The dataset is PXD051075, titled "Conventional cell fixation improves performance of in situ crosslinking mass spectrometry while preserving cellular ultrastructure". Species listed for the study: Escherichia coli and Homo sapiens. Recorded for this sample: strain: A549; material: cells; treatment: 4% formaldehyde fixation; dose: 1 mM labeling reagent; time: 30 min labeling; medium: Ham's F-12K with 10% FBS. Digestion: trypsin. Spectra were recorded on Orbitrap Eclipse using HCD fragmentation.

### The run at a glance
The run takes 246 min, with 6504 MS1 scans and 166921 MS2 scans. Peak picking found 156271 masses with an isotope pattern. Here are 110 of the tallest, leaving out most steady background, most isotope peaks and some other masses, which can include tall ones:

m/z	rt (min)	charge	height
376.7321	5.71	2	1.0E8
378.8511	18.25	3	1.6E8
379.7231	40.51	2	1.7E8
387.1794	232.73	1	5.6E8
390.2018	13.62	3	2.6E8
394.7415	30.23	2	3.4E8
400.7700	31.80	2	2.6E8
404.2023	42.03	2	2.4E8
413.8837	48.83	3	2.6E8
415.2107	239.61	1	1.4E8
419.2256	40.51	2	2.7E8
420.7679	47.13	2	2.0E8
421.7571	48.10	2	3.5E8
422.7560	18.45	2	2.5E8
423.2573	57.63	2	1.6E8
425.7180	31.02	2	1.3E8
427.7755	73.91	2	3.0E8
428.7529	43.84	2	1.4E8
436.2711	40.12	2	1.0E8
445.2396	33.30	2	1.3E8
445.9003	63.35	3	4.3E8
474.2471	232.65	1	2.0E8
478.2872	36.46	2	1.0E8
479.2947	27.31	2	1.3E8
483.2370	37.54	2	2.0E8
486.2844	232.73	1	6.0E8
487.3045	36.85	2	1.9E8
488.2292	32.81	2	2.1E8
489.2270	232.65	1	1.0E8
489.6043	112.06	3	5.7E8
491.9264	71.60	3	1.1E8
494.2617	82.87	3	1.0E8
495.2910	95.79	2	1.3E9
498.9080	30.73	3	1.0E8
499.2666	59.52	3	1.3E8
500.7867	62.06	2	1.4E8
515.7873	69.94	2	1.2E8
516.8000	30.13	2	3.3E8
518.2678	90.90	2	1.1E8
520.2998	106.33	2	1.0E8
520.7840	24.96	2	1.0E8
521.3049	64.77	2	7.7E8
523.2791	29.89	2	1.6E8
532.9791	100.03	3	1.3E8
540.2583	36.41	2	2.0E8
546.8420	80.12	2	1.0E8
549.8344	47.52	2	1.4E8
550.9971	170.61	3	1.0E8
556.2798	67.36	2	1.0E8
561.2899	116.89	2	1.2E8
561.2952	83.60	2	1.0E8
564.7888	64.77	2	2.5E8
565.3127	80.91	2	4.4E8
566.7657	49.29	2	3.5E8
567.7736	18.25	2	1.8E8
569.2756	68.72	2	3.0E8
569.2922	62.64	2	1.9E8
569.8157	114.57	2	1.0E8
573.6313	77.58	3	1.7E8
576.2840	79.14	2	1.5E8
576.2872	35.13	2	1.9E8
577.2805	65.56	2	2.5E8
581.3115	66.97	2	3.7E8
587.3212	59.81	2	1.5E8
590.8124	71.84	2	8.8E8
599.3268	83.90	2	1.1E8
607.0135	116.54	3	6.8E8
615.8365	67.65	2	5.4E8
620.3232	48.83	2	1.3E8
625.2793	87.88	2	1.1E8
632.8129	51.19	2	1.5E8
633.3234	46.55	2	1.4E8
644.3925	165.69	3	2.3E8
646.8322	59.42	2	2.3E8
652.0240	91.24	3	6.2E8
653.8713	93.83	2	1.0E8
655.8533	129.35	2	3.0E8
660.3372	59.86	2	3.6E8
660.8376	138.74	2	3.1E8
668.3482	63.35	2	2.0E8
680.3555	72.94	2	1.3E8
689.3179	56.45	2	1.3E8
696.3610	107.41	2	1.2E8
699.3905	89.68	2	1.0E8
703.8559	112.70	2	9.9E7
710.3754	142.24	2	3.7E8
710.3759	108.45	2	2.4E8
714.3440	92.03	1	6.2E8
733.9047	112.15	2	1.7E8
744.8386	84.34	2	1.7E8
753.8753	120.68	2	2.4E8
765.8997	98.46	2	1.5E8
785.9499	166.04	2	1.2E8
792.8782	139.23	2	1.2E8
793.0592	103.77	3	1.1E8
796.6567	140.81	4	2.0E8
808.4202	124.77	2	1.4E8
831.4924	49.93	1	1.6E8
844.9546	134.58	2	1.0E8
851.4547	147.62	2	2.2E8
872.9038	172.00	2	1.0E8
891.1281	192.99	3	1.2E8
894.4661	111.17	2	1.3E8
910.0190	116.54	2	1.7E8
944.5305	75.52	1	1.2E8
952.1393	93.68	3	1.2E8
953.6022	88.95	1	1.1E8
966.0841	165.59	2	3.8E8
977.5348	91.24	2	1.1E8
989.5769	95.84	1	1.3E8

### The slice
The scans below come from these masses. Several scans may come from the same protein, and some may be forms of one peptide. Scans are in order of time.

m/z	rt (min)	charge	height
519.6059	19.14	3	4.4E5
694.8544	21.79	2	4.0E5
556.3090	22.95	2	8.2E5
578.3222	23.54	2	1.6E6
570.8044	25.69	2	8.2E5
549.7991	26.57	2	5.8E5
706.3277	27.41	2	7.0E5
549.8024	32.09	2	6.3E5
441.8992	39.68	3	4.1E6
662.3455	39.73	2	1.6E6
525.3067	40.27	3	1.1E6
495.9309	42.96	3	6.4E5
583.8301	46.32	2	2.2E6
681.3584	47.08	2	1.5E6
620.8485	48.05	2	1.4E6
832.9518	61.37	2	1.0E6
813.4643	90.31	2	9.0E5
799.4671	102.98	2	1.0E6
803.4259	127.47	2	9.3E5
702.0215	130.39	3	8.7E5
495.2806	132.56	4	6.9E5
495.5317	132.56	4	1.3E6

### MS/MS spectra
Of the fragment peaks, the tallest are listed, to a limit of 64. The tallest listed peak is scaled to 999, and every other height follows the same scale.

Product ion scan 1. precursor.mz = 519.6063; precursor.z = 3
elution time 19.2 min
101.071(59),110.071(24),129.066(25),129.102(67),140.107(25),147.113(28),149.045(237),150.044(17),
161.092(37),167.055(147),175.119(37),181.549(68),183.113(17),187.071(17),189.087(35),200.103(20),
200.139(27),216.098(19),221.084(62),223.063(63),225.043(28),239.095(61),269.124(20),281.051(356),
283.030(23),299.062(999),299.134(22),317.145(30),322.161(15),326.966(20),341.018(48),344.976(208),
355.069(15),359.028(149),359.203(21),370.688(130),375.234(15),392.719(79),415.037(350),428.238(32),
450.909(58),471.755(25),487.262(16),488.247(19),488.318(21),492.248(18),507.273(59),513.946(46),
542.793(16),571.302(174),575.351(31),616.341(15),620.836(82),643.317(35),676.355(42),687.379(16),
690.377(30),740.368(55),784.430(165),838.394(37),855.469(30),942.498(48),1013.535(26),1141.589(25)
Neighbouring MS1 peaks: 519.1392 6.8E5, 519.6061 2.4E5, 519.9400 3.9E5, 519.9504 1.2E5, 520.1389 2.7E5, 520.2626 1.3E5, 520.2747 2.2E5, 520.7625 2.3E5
Sequences that fit:
  TSQVGAASAPAKESPR (confidence 0.99)
Identified fragments: 101.071 is imm. Q, 161.092 is a2, 175.119 is y1, 189.087 is b2, 200.103 is int. GAA, 299.134 is b3-H2O, 317.145 is b3, 359.203 is y3, 392.719 is y7++, 428.238 is y8++, 471.755 is y9++, 488.247 is y4, 507.273 is y10++, 542.793 is y11++, 571.302 is y12++, 616.341 is y5, 620.836 is y13++, 643.317 is b14++, 676.355 is y14-NH3++, 687.379 is y6, 784.430 is y7, 855.469 is y8, 942.498 is y9, 1013.535 is y10, 1141.589 is y12

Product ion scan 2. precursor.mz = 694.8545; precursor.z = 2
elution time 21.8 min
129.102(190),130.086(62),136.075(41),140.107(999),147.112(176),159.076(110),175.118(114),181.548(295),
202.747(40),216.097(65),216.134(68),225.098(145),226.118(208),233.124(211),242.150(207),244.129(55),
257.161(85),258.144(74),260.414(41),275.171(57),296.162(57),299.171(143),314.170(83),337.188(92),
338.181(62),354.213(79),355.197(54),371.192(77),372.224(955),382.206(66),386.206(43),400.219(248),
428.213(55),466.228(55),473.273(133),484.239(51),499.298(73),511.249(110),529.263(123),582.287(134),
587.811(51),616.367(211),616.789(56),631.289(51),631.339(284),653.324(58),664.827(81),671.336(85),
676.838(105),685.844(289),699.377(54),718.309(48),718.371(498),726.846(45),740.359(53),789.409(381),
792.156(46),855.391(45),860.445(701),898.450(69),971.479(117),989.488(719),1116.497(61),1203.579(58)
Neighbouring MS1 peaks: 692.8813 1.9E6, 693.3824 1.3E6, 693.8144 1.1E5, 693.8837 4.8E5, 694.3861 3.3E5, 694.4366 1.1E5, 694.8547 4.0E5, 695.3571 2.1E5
Sequences that fit:
  TGGK[Propionyl]EAASGTTPQK (confidence 0.90)
Identified fragments: 129.102 is y1-H2O, 130.086 is y1-NH3, 147.112 is y1, 159.076 is b2, 216.097 is b3, 226.118 is int. PQ, 242.150 is int. GK[Propionyl], 257.161 is y2-H2O, 258.144 is y2-NH3, 275.171 is y2, 296.162 is int. K[Propionyl]E-H2O, 299.171 is int. GGK[Propionyl], 314.170 is int. K[Propionyl]E, 354.213 is y3-H2O, 355.197 is y3-NH3, 371.192 is int. GK[Propionyl]E, 372.224 is y3, 382.206 is b4-H2O, 386.206 is y8-H2O++, 400.219 is b4, 428.213 is int. GGK[Propionyl]E, 473.273 is y4, 511.249 is b5-H2O, 529.263 is b5, 582.287 is b6-H2O, 631.339 is y6, 653.324 is b7-H2O, 671.336 is b7, 685.844 is prec-H2O++, 718.371 is y7, 740.359 is b8-H2O, 789.409 is y8, 860.445 is y9, 971.479 is y10-H2O, 989.488 is y10

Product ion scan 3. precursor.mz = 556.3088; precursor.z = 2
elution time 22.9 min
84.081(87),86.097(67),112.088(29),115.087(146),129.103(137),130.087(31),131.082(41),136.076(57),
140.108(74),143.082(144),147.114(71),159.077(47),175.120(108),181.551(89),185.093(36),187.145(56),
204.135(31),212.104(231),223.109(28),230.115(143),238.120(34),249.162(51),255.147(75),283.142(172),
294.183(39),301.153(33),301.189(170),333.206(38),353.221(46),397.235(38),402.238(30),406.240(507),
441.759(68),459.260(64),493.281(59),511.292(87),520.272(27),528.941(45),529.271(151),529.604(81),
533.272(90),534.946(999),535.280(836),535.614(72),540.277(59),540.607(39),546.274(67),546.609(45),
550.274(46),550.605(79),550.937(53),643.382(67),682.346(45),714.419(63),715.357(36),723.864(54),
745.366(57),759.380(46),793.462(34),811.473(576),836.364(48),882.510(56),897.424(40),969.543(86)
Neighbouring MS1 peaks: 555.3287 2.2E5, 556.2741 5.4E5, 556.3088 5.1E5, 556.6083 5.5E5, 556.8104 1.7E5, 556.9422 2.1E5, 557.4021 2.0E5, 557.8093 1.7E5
Sequences that fit:
  AASAPAK[Propionyl]GTPGK (confidence 0.90)
Identified fragments: 84.081 is imm. K-NH3, 115.087 is a2, 129.103 is y1-H2O, 130.087 is y1-NH3, 143.082 is b2, 147.114 is y1, 204.135 is y2, 212.104 is b3-H2O, 230.115 is b3, 283.142 is b4-H2O, 301.153 is b4, 301.189 is y3, 353.221 is int. PAK[Propionyl], 397.235 is y8-H2O++, 402.238 is y4, 406.240 is y8++, 441.759 is y9++, 459.260 is y5, 511.292 is int. PAK[Propionyl]GT, 643.382 is y6, 714.419 is y7, 793.462 is y8-H2O, 811.473 is y8, 882.510 is y9, 969.543 is y10

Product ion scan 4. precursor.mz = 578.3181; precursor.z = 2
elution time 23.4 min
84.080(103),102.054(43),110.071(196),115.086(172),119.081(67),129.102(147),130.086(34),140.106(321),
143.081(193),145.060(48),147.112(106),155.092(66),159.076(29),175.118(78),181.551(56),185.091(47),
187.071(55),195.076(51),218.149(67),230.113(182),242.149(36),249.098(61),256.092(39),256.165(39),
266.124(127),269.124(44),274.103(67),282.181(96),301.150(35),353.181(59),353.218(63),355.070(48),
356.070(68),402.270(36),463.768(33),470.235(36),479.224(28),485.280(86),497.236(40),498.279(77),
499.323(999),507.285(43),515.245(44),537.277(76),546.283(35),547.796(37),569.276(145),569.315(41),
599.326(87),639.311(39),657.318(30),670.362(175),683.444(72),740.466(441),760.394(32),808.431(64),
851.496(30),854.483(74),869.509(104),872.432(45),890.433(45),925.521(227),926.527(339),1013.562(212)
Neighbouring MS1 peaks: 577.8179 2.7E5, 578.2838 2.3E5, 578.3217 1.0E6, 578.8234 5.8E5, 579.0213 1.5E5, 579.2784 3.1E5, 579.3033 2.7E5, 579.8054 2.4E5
Sequences that fit:
  TQAK[Propionyl]ANPAAAR with an M+1 precursor (confidence 0.40)
  something unlisted (confidence 0.60)
Identified fragments: 175.118 is y1, 230.113 is b2, 301.150 is b3, 599.326 is y6, 854.483 is y8, 925.521 is y9, 926.527 is y9 iso1

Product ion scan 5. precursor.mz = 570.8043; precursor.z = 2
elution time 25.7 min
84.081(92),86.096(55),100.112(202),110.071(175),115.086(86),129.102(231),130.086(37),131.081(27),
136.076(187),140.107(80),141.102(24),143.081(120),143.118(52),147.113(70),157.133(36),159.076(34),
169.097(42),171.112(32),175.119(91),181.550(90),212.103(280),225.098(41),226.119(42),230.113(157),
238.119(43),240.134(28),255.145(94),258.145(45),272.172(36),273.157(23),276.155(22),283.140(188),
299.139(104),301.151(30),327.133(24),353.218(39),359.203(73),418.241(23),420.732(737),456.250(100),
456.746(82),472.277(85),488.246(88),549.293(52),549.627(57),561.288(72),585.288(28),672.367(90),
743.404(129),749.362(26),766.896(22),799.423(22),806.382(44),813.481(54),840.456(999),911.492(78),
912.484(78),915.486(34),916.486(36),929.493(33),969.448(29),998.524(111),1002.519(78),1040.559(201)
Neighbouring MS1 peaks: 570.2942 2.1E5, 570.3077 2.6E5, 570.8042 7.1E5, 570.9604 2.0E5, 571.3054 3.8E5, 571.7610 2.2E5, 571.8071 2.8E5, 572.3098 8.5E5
Compared with scan 1, the neutral mass is about 416.20 Da lighter. The peaks in common include scan 1's y1, y3 and y4.
Sequences that fit:
  AASAPAK[Propionyl]ESPR (confidence 0.90)
Identified fragments: 115.086 is a2, 131.081 is int. AS-CO, 141.102 is int. AP-CO, 143.081 is b2, 159.076 is int. AS, 169.097 is int. AP, 175.119 is y1, 212.103 is b3-H2O, 230.113 is b3, 240.134 is int. APA, 255.145 is y2-NH3, 272.172 is y2, 273.157 is a4, 283.140 is b4-H2O, 301.151 is b4, 353.218 is int. PAK[Propionyl], 359.203 is y3, 420.732 is y7++, 456.250 is y8++, 488.246 is y4, 672.367 is y5, 743.404 is y6, 840.456 is y7, 911.492 is y8, 998.524 is y9

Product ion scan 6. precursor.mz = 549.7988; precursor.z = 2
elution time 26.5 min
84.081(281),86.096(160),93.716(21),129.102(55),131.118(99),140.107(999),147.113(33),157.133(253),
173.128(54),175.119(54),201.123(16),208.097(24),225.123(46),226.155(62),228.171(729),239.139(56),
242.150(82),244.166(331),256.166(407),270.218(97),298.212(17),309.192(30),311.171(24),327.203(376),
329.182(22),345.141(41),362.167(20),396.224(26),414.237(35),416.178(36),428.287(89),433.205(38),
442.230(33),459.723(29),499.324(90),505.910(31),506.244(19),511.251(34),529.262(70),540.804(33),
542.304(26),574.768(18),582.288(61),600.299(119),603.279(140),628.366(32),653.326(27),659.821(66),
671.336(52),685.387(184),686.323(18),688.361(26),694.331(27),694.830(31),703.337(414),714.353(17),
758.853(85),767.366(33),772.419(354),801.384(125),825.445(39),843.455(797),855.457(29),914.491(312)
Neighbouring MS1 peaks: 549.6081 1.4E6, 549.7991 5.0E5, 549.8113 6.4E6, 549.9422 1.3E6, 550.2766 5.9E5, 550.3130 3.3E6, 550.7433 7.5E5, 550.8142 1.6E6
Sequences that fit: no peptide assigned

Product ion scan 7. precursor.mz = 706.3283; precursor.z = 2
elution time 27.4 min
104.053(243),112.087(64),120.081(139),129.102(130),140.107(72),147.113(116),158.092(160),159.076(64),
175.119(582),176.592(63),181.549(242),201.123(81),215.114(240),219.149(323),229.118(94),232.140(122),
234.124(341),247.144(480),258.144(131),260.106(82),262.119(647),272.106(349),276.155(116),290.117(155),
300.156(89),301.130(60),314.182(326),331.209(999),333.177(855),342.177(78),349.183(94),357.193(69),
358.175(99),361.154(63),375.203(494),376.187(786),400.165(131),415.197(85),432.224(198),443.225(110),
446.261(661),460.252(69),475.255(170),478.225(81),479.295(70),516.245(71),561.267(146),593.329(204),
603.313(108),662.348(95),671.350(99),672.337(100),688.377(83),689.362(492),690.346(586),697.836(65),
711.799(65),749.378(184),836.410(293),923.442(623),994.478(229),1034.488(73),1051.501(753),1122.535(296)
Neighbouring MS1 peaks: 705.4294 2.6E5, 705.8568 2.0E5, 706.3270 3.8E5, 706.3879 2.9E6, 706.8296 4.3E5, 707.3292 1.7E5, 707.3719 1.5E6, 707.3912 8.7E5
Sequences that fit:
  ASMAGASSSK[Propionyl]ESSR (confidence 0.90)
Identified fragments: 104.053 is imm. M, 112.087 is imm. R-NH3, 158.092 is y1-NH3, 159.076 is b2, 175.119 is y1, 260.106 is int. MAG, 262.119 is a3, 272.106 is b3-H2O, 290.117 is b3, 349.183 is y3, 361.154 is b4, 400.165 is b5-H2O, 478.225 is y4, 662.348 is y5, 749.378 is y6, 836.410 is y7, 923.442 is y8, 994.478 is y9, 1051.501 is y10, 1122.535 is y11

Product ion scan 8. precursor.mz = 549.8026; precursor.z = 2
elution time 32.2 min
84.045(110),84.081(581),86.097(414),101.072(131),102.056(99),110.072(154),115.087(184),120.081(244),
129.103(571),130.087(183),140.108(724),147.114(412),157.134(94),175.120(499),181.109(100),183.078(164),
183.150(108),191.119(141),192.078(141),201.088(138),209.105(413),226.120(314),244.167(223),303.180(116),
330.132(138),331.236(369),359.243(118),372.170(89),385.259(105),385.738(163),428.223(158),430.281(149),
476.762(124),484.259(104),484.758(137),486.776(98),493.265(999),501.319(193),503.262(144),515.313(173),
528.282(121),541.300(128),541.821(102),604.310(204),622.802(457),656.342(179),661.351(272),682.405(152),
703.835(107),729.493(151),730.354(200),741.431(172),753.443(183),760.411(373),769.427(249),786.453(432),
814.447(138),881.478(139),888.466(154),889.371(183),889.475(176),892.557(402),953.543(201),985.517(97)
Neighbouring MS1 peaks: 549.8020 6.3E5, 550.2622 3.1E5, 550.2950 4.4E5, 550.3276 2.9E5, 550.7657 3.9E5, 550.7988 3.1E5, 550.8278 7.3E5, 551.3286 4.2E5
Sequences that fit:
  IPQTK[Propionyl]AC[Carbamidomethyl]PK (confidence 0.90)
Identified fragments: 84.045 is imm. Q-NH3, 84.081 is imm. K-NH3, 86.097 is imm. L/I, 101.072 is imm. Q, 129.103 is y1-H2O, 130.087 is y1-NH3, 147.114 is y1, 183.150 is a2, 244.167 is y2, 428.223 is b7++, 484.259 is y8-H2O++, 484.758 is y8-NH3++, 493.265 is y8++, 541.300 is prec-NH3++, 760.411 is y6, 888.466 is y7, 985.517 is y8

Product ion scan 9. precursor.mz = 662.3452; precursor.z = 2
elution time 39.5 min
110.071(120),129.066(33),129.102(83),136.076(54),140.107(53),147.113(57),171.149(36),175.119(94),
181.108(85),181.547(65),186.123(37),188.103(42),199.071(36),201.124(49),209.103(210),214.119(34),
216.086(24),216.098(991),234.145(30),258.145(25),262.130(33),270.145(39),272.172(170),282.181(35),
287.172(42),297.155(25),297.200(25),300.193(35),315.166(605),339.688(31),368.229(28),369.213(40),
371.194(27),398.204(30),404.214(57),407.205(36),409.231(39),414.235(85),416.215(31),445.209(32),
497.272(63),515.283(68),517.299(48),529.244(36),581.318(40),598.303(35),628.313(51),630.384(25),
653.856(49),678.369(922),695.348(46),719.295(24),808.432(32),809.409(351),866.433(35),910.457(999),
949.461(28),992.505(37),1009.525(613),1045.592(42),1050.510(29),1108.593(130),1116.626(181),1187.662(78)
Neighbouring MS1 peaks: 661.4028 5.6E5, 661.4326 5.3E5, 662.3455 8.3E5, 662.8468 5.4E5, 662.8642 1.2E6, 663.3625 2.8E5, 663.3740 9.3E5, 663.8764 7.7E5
Sequences that fit:
  TNVVTMPTAHPR (confidence 0.99)
Identified fragments: 110.071 is imm. H, 175.119 is y1, 186.123 is int. NV-CO, 188.103 is a2, 199.071 is b2-NH3, 201.124 is int. VT, 214.119 is int. NV, 216.098 is b2, 270.145 is int. PTA, 272.172 is y2, 282.181 is int. VVT-H2O, 287.172 is a3, 297.155 is b3-H2O, 300.193 is int. VVT, 315.166 is b3, 339.688 is y6++, 407.205 is int. PTAH, 409.231 is y3, 414.235 is b4, 497.272 is b5-H2O, 515.283 is b5, 581.318 is y5, 628.313 is b6-H2O, 678.369 is y6, 809.409 is y7, 910.457 is y8, 992.505 is y9-NH3, 1009.525 is y9, 1108.593 is y10
Probably co-isolated: HAASTVQILGAEK, 2+, precursor 662.86. Ions: 147.113 is y1, 209.103 is b2, 404.214 is y4, 517.299 is y5, 630.384 is y6, 695.348 is b7, 808.432 is b8, 1045.592 is y10, 1116.626 is y11, 1187.662 is y12

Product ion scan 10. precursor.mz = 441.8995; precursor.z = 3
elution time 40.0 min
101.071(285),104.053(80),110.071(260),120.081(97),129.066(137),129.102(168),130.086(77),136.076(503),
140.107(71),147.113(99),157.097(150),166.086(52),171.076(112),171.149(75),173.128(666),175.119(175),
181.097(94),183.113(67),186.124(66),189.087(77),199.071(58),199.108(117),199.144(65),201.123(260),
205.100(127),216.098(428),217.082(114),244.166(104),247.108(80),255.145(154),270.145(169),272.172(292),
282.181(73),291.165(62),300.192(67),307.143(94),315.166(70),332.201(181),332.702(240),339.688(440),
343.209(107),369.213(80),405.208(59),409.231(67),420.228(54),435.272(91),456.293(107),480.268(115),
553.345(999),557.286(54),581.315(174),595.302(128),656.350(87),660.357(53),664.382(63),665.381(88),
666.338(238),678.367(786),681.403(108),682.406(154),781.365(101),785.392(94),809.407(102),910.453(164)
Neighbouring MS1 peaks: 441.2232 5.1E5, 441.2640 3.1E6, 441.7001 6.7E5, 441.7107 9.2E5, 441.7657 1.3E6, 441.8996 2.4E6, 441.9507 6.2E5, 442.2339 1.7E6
The same neutral mass as scan 9, in a different charge state and at about the same time. Recurring here: scan 9's y1, y2, y3, y5, y6, y6++, y7 and y8.
Sequences that fit:
  TNVVTMPTAHPR (confidence 0.99)
Identified fragments: 104.053 is imm. M, 110.071 is imm. H, 175.119 is y1, 199.071 is b2-NH3, 216.098 is b2, 255.145 is y2-NH3, 270.145 is int. PTA, 272.172 is y2, 282.181 is int. VVT-H2O, 291.165 is y5++, 300.192 is int. VVT, 315.166 is b3, 339.688 is y6++, 405.208 is y7++, 409.231 is y3, 480.268 is y4, 581.315 is y5, 660.357 is y6-H2O, 678.367 is y6, 809.407 is y7, 910.453 is y8
Probably co-isolated: SLQPLAPR, 2+, precursor 441.26. Ions: 201.123 is b2, 343.209 is y3, 456.293 is y4, 553.345 is y5, 681.403 is y6

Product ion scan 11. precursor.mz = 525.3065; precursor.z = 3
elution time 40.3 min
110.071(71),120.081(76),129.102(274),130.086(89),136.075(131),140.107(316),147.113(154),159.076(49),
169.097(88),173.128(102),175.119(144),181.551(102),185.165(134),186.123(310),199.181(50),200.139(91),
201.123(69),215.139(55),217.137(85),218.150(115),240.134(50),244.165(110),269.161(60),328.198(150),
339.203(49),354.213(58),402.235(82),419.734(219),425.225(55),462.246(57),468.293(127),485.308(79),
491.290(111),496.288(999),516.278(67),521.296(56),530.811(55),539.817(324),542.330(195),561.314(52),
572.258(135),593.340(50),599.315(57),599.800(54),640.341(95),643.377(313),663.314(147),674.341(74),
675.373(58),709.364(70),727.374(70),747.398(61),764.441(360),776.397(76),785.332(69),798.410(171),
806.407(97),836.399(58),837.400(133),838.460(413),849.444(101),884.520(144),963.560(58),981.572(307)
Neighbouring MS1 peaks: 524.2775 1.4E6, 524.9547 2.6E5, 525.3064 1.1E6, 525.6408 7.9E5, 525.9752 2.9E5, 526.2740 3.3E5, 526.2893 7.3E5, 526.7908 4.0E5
Sequences that fit:
  KGAAPAPPGK[Propionyl]TGPAVAK (confidence 0.90)
Identified fragments: 120.081 is b3-H2O++, 129.102 is y1-H2O, 130.086 is y1-NH3, 147.113 is y1, 159.076 is int. TG, 169.097 is b2-NH3, 186.123 is b2, 200.139 is y2-H2O, 201.123 is y2-NH3, 218.150 is y2, 240.134 is b3-NH3, 328.198 is b4, 339.203 is int. PGK[Propionyl], 468.293 is a6, 485.308 is y5, 491.290 is y10++, 496.288 is b6, 530.811 is y11-H2O++, 539.817 is y11++, 542.330 is y6, 593.340 is b7, 643.377 is y7, 884.520 is y9, 963.560 is y10-H2O, 981.572 is y10

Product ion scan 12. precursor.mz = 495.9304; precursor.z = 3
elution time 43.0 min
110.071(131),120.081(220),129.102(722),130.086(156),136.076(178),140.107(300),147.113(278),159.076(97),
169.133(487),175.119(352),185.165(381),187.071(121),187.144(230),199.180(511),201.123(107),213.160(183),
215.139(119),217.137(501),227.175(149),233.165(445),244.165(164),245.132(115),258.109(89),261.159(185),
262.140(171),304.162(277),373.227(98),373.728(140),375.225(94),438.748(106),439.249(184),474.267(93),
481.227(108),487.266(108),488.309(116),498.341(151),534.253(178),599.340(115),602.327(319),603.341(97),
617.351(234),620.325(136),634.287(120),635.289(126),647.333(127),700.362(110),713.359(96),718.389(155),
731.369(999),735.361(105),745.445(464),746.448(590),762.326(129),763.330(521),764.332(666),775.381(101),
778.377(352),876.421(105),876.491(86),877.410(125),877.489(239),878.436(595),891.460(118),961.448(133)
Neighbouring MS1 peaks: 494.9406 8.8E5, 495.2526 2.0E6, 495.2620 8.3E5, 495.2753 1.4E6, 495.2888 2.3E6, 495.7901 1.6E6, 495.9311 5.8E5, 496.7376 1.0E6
Sequences that fit:
  AK[Propionyl]GLVPEDDTKEK (confidence 0.40)
  something unlisted (confidence 0.60)
Identified fragments: 129.102 is y1-H2O, 130.086 is y1-NH3, 147.113 is y1, 481.227 is y8++, 620.325 is y5, 961.448 is y8

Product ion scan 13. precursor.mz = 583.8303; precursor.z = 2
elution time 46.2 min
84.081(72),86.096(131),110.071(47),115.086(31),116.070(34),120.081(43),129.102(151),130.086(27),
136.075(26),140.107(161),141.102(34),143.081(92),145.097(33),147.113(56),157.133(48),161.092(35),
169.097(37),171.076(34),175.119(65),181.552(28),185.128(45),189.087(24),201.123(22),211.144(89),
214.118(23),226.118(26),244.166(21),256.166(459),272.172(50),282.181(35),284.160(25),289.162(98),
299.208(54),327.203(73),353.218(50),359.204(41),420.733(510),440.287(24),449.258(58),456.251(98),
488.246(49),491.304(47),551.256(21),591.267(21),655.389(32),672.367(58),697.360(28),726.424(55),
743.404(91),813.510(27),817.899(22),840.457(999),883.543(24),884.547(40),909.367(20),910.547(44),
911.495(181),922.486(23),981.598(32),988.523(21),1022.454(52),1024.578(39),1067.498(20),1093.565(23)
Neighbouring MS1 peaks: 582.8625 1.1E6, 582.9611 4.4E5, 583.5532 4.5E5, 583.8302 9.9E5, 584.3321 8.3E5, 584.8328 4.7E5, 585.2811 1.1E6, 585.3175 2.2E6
Sequences that fit:
  AALAPAK[Propionyl]ESPR (confidence 0.90)
Identified fragments: 86.096 is imm. L/I, 115.086 is a2, 141.102 is int. AP-CO, 143.081 is b2, 157.133 is int. AL-CO, 169.097 is int. AP, 175.119 is y1, 185.128 is int. AL, 256.166 is b3, 272.172 is y2, 282.181 is int. LAP, 299.208 is a4, 327.203 is b4, 353.218 is int. PAK[Propionyl], 359.204 is y3, 420.733 is y7++, 456.251 is y8++, 488.246 is y4, 672.367 is y5, 743.404 is y6, 840.457 is y7, 911.495 is y8, 1024.578 is y9

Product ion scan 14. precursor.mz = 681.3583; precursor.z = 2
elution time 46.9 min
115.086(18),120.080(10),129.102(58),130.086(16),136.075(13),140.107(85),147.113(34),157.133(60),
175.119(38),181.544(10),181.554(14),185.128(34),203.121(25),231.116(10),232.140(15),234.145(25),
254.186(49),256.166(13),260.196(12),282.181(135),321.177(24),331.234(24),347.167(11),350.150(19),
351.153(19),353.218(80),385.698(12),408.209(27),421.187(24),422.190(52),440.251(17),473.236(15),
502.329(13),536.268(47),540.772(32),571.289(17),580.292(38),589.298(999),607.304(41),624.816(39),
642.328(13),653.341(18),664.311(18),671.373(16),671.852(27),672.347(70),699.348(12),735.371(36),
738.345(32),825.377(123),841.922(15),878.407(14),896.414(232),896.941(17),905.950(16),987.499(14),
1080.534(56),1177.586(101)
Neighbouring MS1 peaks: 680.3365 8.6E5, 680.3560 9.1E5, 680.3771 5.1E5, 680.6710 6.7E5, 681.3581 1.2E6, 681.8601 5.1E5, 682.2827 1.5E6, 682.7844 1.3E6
Sequences that fit:
  IAPK[Propionyl]ASMAGASSSK (confidence 0.90)
Identified fragments: 129.102 is y1-H2O, 130.086 is y1-NH3, 147.113 is y1, 157.133 is a2, 185.128 is b2, 234.145 is y2, 254.186 is a3, 256.166 is int. K[Propionyl]A, 282.181 is b3, 321.177 is y3, 353.218 is int. APK[Propionyl], 408.209 is y4, 440.251 is int. PK[Propionyl]AS, 536.268 is y6, 540.772 is y11++, 571.289 is int. PK[Propionyl]ASM, 580.292 is y12-H2O++, 589.298 is y12++, 607.304 is y7, 624.816 is y13++, 642.328 is int. PK[Propionyl]ASMA, 672.347 is prec-H2O++, 738.345 is y8, 825.377 is y9, 878.407 is y10-H2O, 896.414 is y10, 1080.534 is y11, 1177.586 is y12

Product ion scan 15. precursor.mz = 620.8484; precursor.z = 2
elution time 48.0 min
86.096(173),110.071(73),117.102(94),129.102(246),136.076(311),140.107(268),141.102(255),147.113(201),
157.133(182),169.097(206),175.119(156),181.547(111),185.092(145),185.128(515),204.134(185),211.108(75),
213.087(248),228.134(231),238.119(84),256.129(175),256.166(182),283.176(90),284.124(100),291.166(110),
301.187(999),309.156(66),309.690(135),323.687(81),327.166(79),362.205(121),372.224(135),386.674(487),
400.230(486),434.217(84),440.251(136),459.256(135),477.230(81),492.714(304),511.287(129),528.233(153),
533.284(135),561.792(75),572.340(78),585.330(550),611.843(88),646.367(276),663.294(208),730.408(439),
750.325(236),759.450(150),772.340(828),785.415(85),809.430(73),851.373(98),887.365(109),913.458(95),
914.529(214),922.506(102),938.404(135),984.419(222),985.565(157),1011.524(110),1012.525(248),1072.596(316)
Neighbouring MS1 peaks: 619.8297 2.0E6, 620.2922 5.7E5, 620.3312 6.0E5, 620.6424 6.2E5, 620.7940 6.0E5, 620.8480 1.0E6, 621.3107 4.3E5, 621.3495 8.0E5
Sequences that fit:
  APSAK[Propionyl]GTISAPGK (confidence 0.90)
Identified fragments: 86.096 is imm. L/I, 129.102 is y1-H2O, 141.102 is a2, 147.113 is y1, 169.097 is b2, 204.134 is y2, 228.134 is a3, 238.119 is b3-H2O, 256.129 is b3, 283.176 is y3-H2O, 301.187 is y3, 309.156 is b4-H2O, 327.166 is b4, 372.224 is y4, 440.251 is int. PSAK[Propionyl], 459.256 is y5, 511.287 is b5, 572.340 is y6, 585.330 is y12++, 611.843 is prec-H2O++, 730.408 is y8, 914.529 is y9, 922.506 is b10-H2O, 985.565 is y10, 1072.596 is y11

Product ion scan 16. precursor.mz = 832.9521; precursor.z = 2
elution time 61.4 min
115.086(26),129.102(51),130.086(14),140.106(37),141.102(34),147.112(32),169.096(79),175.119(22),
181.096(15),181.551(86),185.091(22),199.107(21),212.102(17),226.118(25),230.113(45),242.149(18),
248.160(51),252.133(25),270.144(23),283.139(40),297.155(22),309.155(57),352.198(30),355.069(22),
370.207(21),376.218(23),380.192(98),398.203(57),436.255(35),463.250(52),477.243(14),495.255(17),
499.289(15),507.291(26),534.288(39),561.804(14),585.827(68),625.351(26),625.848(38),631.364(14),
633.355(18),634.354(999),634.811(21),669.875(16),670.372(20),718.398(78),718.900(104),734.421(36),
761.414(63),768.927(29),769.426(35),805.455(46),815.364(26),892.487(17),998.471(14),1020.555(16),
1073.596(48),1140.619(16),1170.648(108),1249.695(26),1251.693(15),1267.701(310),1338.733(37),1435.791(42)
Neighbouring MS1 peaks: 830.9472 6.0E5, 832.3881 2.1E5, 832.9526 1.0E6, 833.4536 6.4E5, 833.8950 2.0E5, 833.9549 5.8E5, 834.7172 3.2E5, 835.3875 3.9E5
Sequences that fit:
  GATPAPPGK[Propionyl]AGAVASQTK (confidence 0.90)
Identified fragments: 129.102 is y1-H2O, 130.086 is y1-NH3, 141.102 is int. PA-CO, 147.112 is y1, 169.096 is int. PA, 181.096 is int. TP-H2O, 199.107 is int. TP, 212.102 is b3-H2O, 230.113 is b3, 242.149 is int. GK[Propionyl], 248.160 is y2, 252.133 is int. PPG, 270.144 is int. ATP, 309.155 is b4-H2O, 370.207 is a5, 376.218 is y3, 380.192 is b5-H2O, 398.203 is b5, 436.255 is int. PPGK[Propionyl], 463.250 is y4, 477.243 is b6-H2O, 495.255 is b6, 507.291 is int. PPGK[Propionyl]A, 534.288 is y5, 585.827 is y12++, 625.351 is y13-H2O++, 625.848 is y13-H2O++ iso1, 633.355 is y6, 634.354 is y13++, 669.875 is y14++, 670.372 is y14++ iso1, 718.398 is y15++, 718.900 is y15++ iso1, 761.414 is y8, 768.927 is y16++, 769.426 is y16++ iso1, 1073.596 is y11, 1170.648 is y12, 1249.695 is y13-H2O, 1267.701 is y13, 1338.733 is y14, 1435.791 is y15

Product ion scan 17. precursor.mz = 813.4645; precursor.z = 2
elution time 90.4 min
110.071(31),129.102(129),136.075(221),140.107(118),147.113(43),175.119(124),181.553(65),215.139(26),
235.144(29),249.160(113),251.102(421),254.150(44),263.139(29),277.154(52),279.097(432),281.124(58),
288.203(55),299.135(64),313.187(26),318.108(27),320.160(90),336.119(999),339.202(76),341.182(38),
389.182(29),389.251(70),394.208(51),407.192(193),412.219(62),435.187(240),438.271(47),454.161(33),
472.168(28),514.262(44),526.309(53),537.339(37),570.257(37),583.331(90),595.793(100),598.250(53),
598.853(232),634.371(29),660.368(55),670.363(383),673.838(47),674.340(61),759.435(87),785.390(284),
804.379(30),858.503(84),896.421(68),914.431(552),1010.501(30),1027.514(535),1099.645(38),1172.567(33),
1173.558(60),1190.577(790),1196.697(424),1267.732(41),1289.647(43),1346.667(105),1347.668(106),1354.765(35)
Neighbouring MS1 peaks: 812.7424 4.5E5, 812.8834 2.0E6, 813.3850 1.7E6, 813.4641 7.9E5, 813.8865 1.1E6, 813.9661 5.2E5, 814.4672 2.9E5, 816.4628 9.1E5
Sequences that fit:
  GTISAPGK[Propionyl]VVTAAAQAK (confidence 0.40)
  something unlisted (confidence 0.60)
Identified fragments: 129.102 is y1-H2O, 147.113 is y1, 254.150 is b3-H2O, 341.182 is b4-H2O, 412.219 is b5-H2O, 598.853 is y12++, 634.371 is y13++, 660.368 is y7, 759.435 is y8, 858.503 is y9, 1099.645 is y11, 1196.697 is y12, 1267.732 is y13, 1354.765 is y14

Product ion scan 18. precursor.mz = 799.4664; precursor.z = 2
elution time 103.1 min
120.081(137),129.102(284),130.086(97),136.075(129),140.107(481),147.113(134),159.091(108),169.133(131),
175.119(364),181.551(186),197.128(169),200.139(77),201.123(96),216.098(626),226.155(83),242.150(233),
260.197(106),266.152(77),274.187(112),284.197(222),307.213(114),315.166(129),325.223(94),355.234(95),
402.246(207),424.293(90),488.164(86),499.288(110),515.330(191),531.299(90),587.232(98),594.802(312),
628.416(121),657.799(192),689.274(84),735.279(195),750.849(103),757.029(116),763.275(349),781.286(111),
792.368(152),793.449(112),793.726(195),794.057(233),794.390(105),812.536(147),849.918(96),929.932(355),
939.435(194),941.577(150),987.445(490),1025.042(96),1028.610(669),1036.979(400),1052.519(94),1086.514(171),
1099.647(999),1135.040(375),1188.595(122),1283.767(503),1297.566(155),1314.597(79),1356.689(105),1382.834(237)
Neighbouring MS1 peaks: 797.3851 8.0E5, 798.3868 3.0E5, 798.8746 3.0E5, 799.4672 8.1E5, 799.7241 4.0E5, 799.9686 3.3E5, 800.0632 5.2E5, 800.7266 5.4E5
Sequences that fit:
  SQVK[Propionyl]ASEK[Propionyl]ILQVR (confidence 0.90)
Identified fragments: 175.119 is y1, 216.098 is b2, 274.187 is y2, 315.166 is b3, 355.234 is int. VK[Propionyl]A, 402.246 is y3, 499.288 is b4, 515.330 is y4, 628.416 is y5, 812.536 is y6, 941.577 is y7, 1028.610 is y8, 1099.647 is y9, 1283.767 is y10, 1382.834 is y11

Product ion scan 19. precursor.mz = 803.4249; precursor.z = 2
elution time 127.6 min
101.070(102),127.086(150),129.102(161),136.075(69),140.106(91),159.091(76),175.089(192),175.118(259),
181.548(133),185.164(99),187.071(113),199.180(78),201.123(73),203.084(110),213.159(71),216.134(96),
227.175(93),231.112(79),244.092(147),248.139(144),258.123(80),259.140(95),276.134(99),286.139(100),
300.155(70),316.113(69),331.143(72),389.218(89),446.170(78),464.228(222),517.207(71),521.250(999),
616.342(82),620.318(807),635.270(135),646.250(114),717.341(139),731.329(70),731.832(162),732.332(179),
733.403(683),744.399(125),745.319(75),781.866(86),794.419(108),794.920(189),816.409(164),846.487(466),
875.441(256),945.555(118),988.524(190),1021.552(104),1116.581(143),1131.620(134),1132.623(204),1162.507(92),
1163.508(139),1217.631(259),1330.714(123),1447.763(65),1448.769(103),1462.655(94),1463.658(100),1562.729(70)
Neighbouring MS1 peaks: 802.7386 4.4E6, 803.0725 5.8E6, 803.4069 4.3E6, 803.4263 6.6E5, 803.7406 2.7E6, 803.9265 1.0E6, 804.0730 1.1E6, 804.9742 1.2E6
Sequences that fit:
  QFLTQLMQK[Propionyl]EQR (confidence 0.90)
Identified fragments: 101.070 is a1, 175.118 is y1, 248.139 is a2, 258.123 is b2-H2O, 276.134 is b2, 389.218 is b3, 616.342 is y4, 744.399 is y5, 794.419 is prec-H2O++, 794.920 is prec-H2O++ iso1, 875.441 is y6, 988.524 is y7, 1116.581 is y8, 1217.631 is y9, 1330.714 is y10

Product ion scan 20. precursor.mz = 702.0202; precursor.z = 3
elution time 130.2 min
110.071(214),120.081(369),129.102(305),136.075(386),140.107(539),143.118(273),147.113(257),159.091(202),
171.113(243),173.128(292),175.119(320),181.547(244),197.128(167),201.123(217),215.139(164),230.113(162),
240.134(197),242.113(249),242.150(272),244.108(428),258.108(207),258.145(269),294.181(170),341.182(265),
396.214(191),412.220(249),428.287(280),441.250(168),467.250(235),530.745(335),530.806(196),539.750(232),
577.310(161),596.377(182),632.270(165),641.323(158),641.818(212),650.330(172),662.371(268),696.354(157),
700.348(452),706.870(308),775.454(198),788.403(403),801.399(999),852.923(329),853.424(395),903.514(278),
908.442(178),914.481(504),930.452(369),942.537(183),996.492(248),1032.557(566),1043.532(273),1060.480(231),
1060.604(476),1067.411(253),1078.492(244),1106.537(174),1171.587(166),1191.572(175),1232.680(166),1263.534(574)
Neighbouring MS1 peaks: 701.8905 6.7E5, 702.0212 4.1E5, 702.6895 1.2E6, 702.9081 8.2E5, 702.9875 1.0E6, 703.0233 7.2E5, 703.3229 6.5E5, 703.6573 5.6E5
Sequences that fit:
  LGTQEYLQQLESHMK[Propionyl]SR (confidence 0.85)
  something unlisted (confidence 0.15)
Identified fragments: 110.071 is imm. H, 136.075 is imm. Y, 143.118 is a2, 171.113 is b2, 175.119 is y1, 577.310 is y4, 641.323 is y10-H2O++, 641.818 is y10-NH3++, 650.330 is y10++, 696.354 is prec-NH3+++, 706.870 is y11++, 788.403 is y12++, 801.399 is y6, 852.923 is y13++, 853.424 is y13++ iso1, 908.442 is y14-NH3++, 930.452 is y7, 1043.532 is y8, 1171.587 is y9

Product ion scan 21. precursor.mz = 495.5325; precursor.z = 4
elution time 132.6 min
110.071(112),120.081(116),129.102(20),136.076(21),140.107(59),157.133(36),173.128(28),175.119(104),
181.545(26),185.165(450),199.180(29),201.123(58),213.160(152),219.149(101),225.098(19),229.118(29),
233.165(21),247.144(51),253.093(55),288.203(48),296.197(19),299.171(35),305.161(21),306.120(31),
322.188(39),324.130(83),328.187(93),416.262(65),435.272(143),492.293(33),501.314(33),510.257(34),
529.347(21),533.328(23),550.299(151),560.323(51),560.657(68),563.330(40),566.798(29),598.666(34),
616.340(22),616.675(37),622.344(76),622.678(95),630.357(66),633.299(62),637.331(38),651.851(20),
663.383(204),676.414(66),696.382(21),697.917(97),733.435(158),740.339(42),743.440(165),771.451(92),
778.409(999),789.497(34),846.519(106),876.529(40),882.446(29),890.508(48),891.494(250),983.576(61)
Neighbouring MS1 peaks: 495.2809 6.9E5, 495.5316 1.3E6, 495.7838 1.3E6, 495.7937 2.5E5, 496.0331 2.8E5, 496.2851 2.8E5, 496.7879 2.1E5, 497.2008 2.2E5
Sequences that fit:
  LADHFGGK[Propionyl]LHLGFIQIR with an M+1 precursor (confidence 0.90)
Identified fragments: 110.071 is imm. H, 120.081 is imm. F, 157.133 is a2, 175.119 is y1, 288.203 is y2, 299.171 is int. GGK[Propionyl], 324.130 is int. ADH, 416.262 is y3, 435.272 is int. K[Propionyl]LH, 492.293 is y8++, 529.347 is y4, 560.323 is y14+++, 560.657 is y14+++ iso1, 566.798 is b10++, 598.666 is y15+++, 622.344 is y16+++, 622.678 is y16+++ iso1, 651.851 is b12++, 676.414 is y5, 697.917 is y12++, 733.435 is y6, 771.451 is y13++, 846.519 is y7, 882.446 is b8, 983.576 is y8

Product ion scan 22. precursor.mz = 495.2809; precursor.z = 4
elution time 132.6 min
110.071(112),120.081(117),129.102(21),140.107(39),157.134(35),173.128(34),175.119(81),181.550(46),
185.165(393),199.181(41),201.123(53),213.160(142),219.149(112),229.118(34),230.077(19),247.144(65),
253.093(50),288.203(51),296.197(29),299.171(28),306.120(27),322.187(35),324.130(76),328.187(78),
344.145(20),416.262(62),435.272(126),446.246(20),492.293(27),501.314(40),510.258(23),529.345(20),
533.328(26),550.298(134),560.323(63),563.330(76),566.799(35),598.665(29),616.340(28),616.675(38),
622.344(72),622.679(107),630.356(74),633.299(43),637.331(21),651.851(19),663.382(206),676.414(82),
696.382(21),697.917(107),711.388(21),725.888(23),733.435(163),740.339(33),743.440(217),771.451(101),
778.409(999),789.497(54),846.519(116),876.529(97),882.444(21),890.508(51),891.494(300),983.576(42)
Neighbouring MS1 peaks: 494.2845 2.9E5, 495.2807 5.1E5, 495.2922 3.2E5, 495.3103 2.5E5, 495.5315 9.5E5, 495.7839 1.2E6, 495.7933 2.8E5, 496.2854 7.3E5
Sequences that fit:
  LADHFGGK[Propionyl]LHLGFIQIR (confidence 0.85)
  something unlisted (confidence 0.15)
Identified fragments: 110.071 is imm. H, 120.081 is imm. F, 157.134 is a2, 175.119 is y1, 288.203 is y2, 299.171 is int. GGK[Propionyl], 324.130 is int. ADH, 416.262 is y3, 435.272 is int. K[Propionyl]LH, 492.293 is y8++, 529.345 is y4, 560.323 is y14+++, 566.799 is b10++, 598.665 is y15+++, 622.344 is y16+++, 622.679 is y16+++ iso1, 651.851 is b12++, 676.414 is y5, 697.917 is y12++, 733.435 is y6, 771.451 is y13++, 846.519 is y7, 882.444 is b8, 983.576 is y8

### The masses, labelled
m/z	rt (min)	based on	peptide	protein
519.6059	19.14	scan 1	TSQVGAASAPAKESPR	TCOF1
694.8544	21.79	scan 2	TGGK[Propionyl]EAASGTTPQK	TCOF1
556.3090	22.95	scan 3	AASAPAK[Propionyl]GTPGK	TCOF1
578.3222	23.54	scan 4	TQAK[Propionyl]ANPAAAR with an M+1 precursor (only a guess)	TCOF1, if the peptide is right
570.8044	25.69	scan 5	AASAPAK[Propionyl]ESPR	TCOF1
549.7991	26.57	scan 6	unlabelled	-
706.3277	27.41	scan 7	ASMAGASSSK[Propionyl]ESSR	TCOF1
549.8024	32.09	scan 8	IPQTK[Propionyl]AC[Carbamidomethyl]PK	TCOF1
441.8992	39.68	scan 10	TNVVTMPTAHPR	TCOF1
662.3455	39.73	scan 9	TNVVTMPTAHPR	TCOF1
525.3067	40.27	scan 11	KGAAPAPPGK[Propionyl]TGPAVAK	TCOF1
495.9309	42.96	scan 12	AK[Propionyl]GLVPEDDTKEK (only a guess)	SF3A1, if the peptide is right
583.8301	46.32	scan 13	AALAPAK[Propionyl]ESPR	TCOF1
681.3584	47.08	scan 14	IAPK[Propionyl]ASMAGASSSK	TCOF1
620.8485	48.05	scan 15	APSAK[Propionyl]GTISAPGK	TCOF1
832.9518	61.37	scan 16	GATPAPPGK[Propionyl]AGAVASQTK	TCOF1
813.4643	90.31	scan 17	GTISAPGK[Propionyl]VVTAAAQAK (only a guess)	TCOF1, if the peptide is right
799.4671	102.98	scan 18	SQVK[Propionyl]ASEK[Propionyl]ILQVR	TCOF1
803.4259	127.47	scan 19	QFLTQLMQK[Propionyl]EQR	SF3A1
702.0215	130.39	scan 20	LGTQEYLQQLESHMK[Propionyl]SR	EDC4
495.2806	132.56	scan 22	LADHFGGK[Propionyl]LHLGFIQIR	LUC7L
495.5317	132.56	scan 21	LADHFGGK[Propionyl]LHLGFIQIR with an M+1 precursor	LUC7L

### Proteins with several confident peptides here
- Scans 1, 2, 3, 5, 7, 8, 9, 10, 11, 13, 14, 15, 16 and 18: 13 peptides of Treacle protein (TCOF1, Q13428). These scans cover residues 289-331, 368-400, 638-646, 799-811, 898-908, 1019-1048 and 1260-1273 of its 1488 residues. Scans 4 and 17 may belong here too.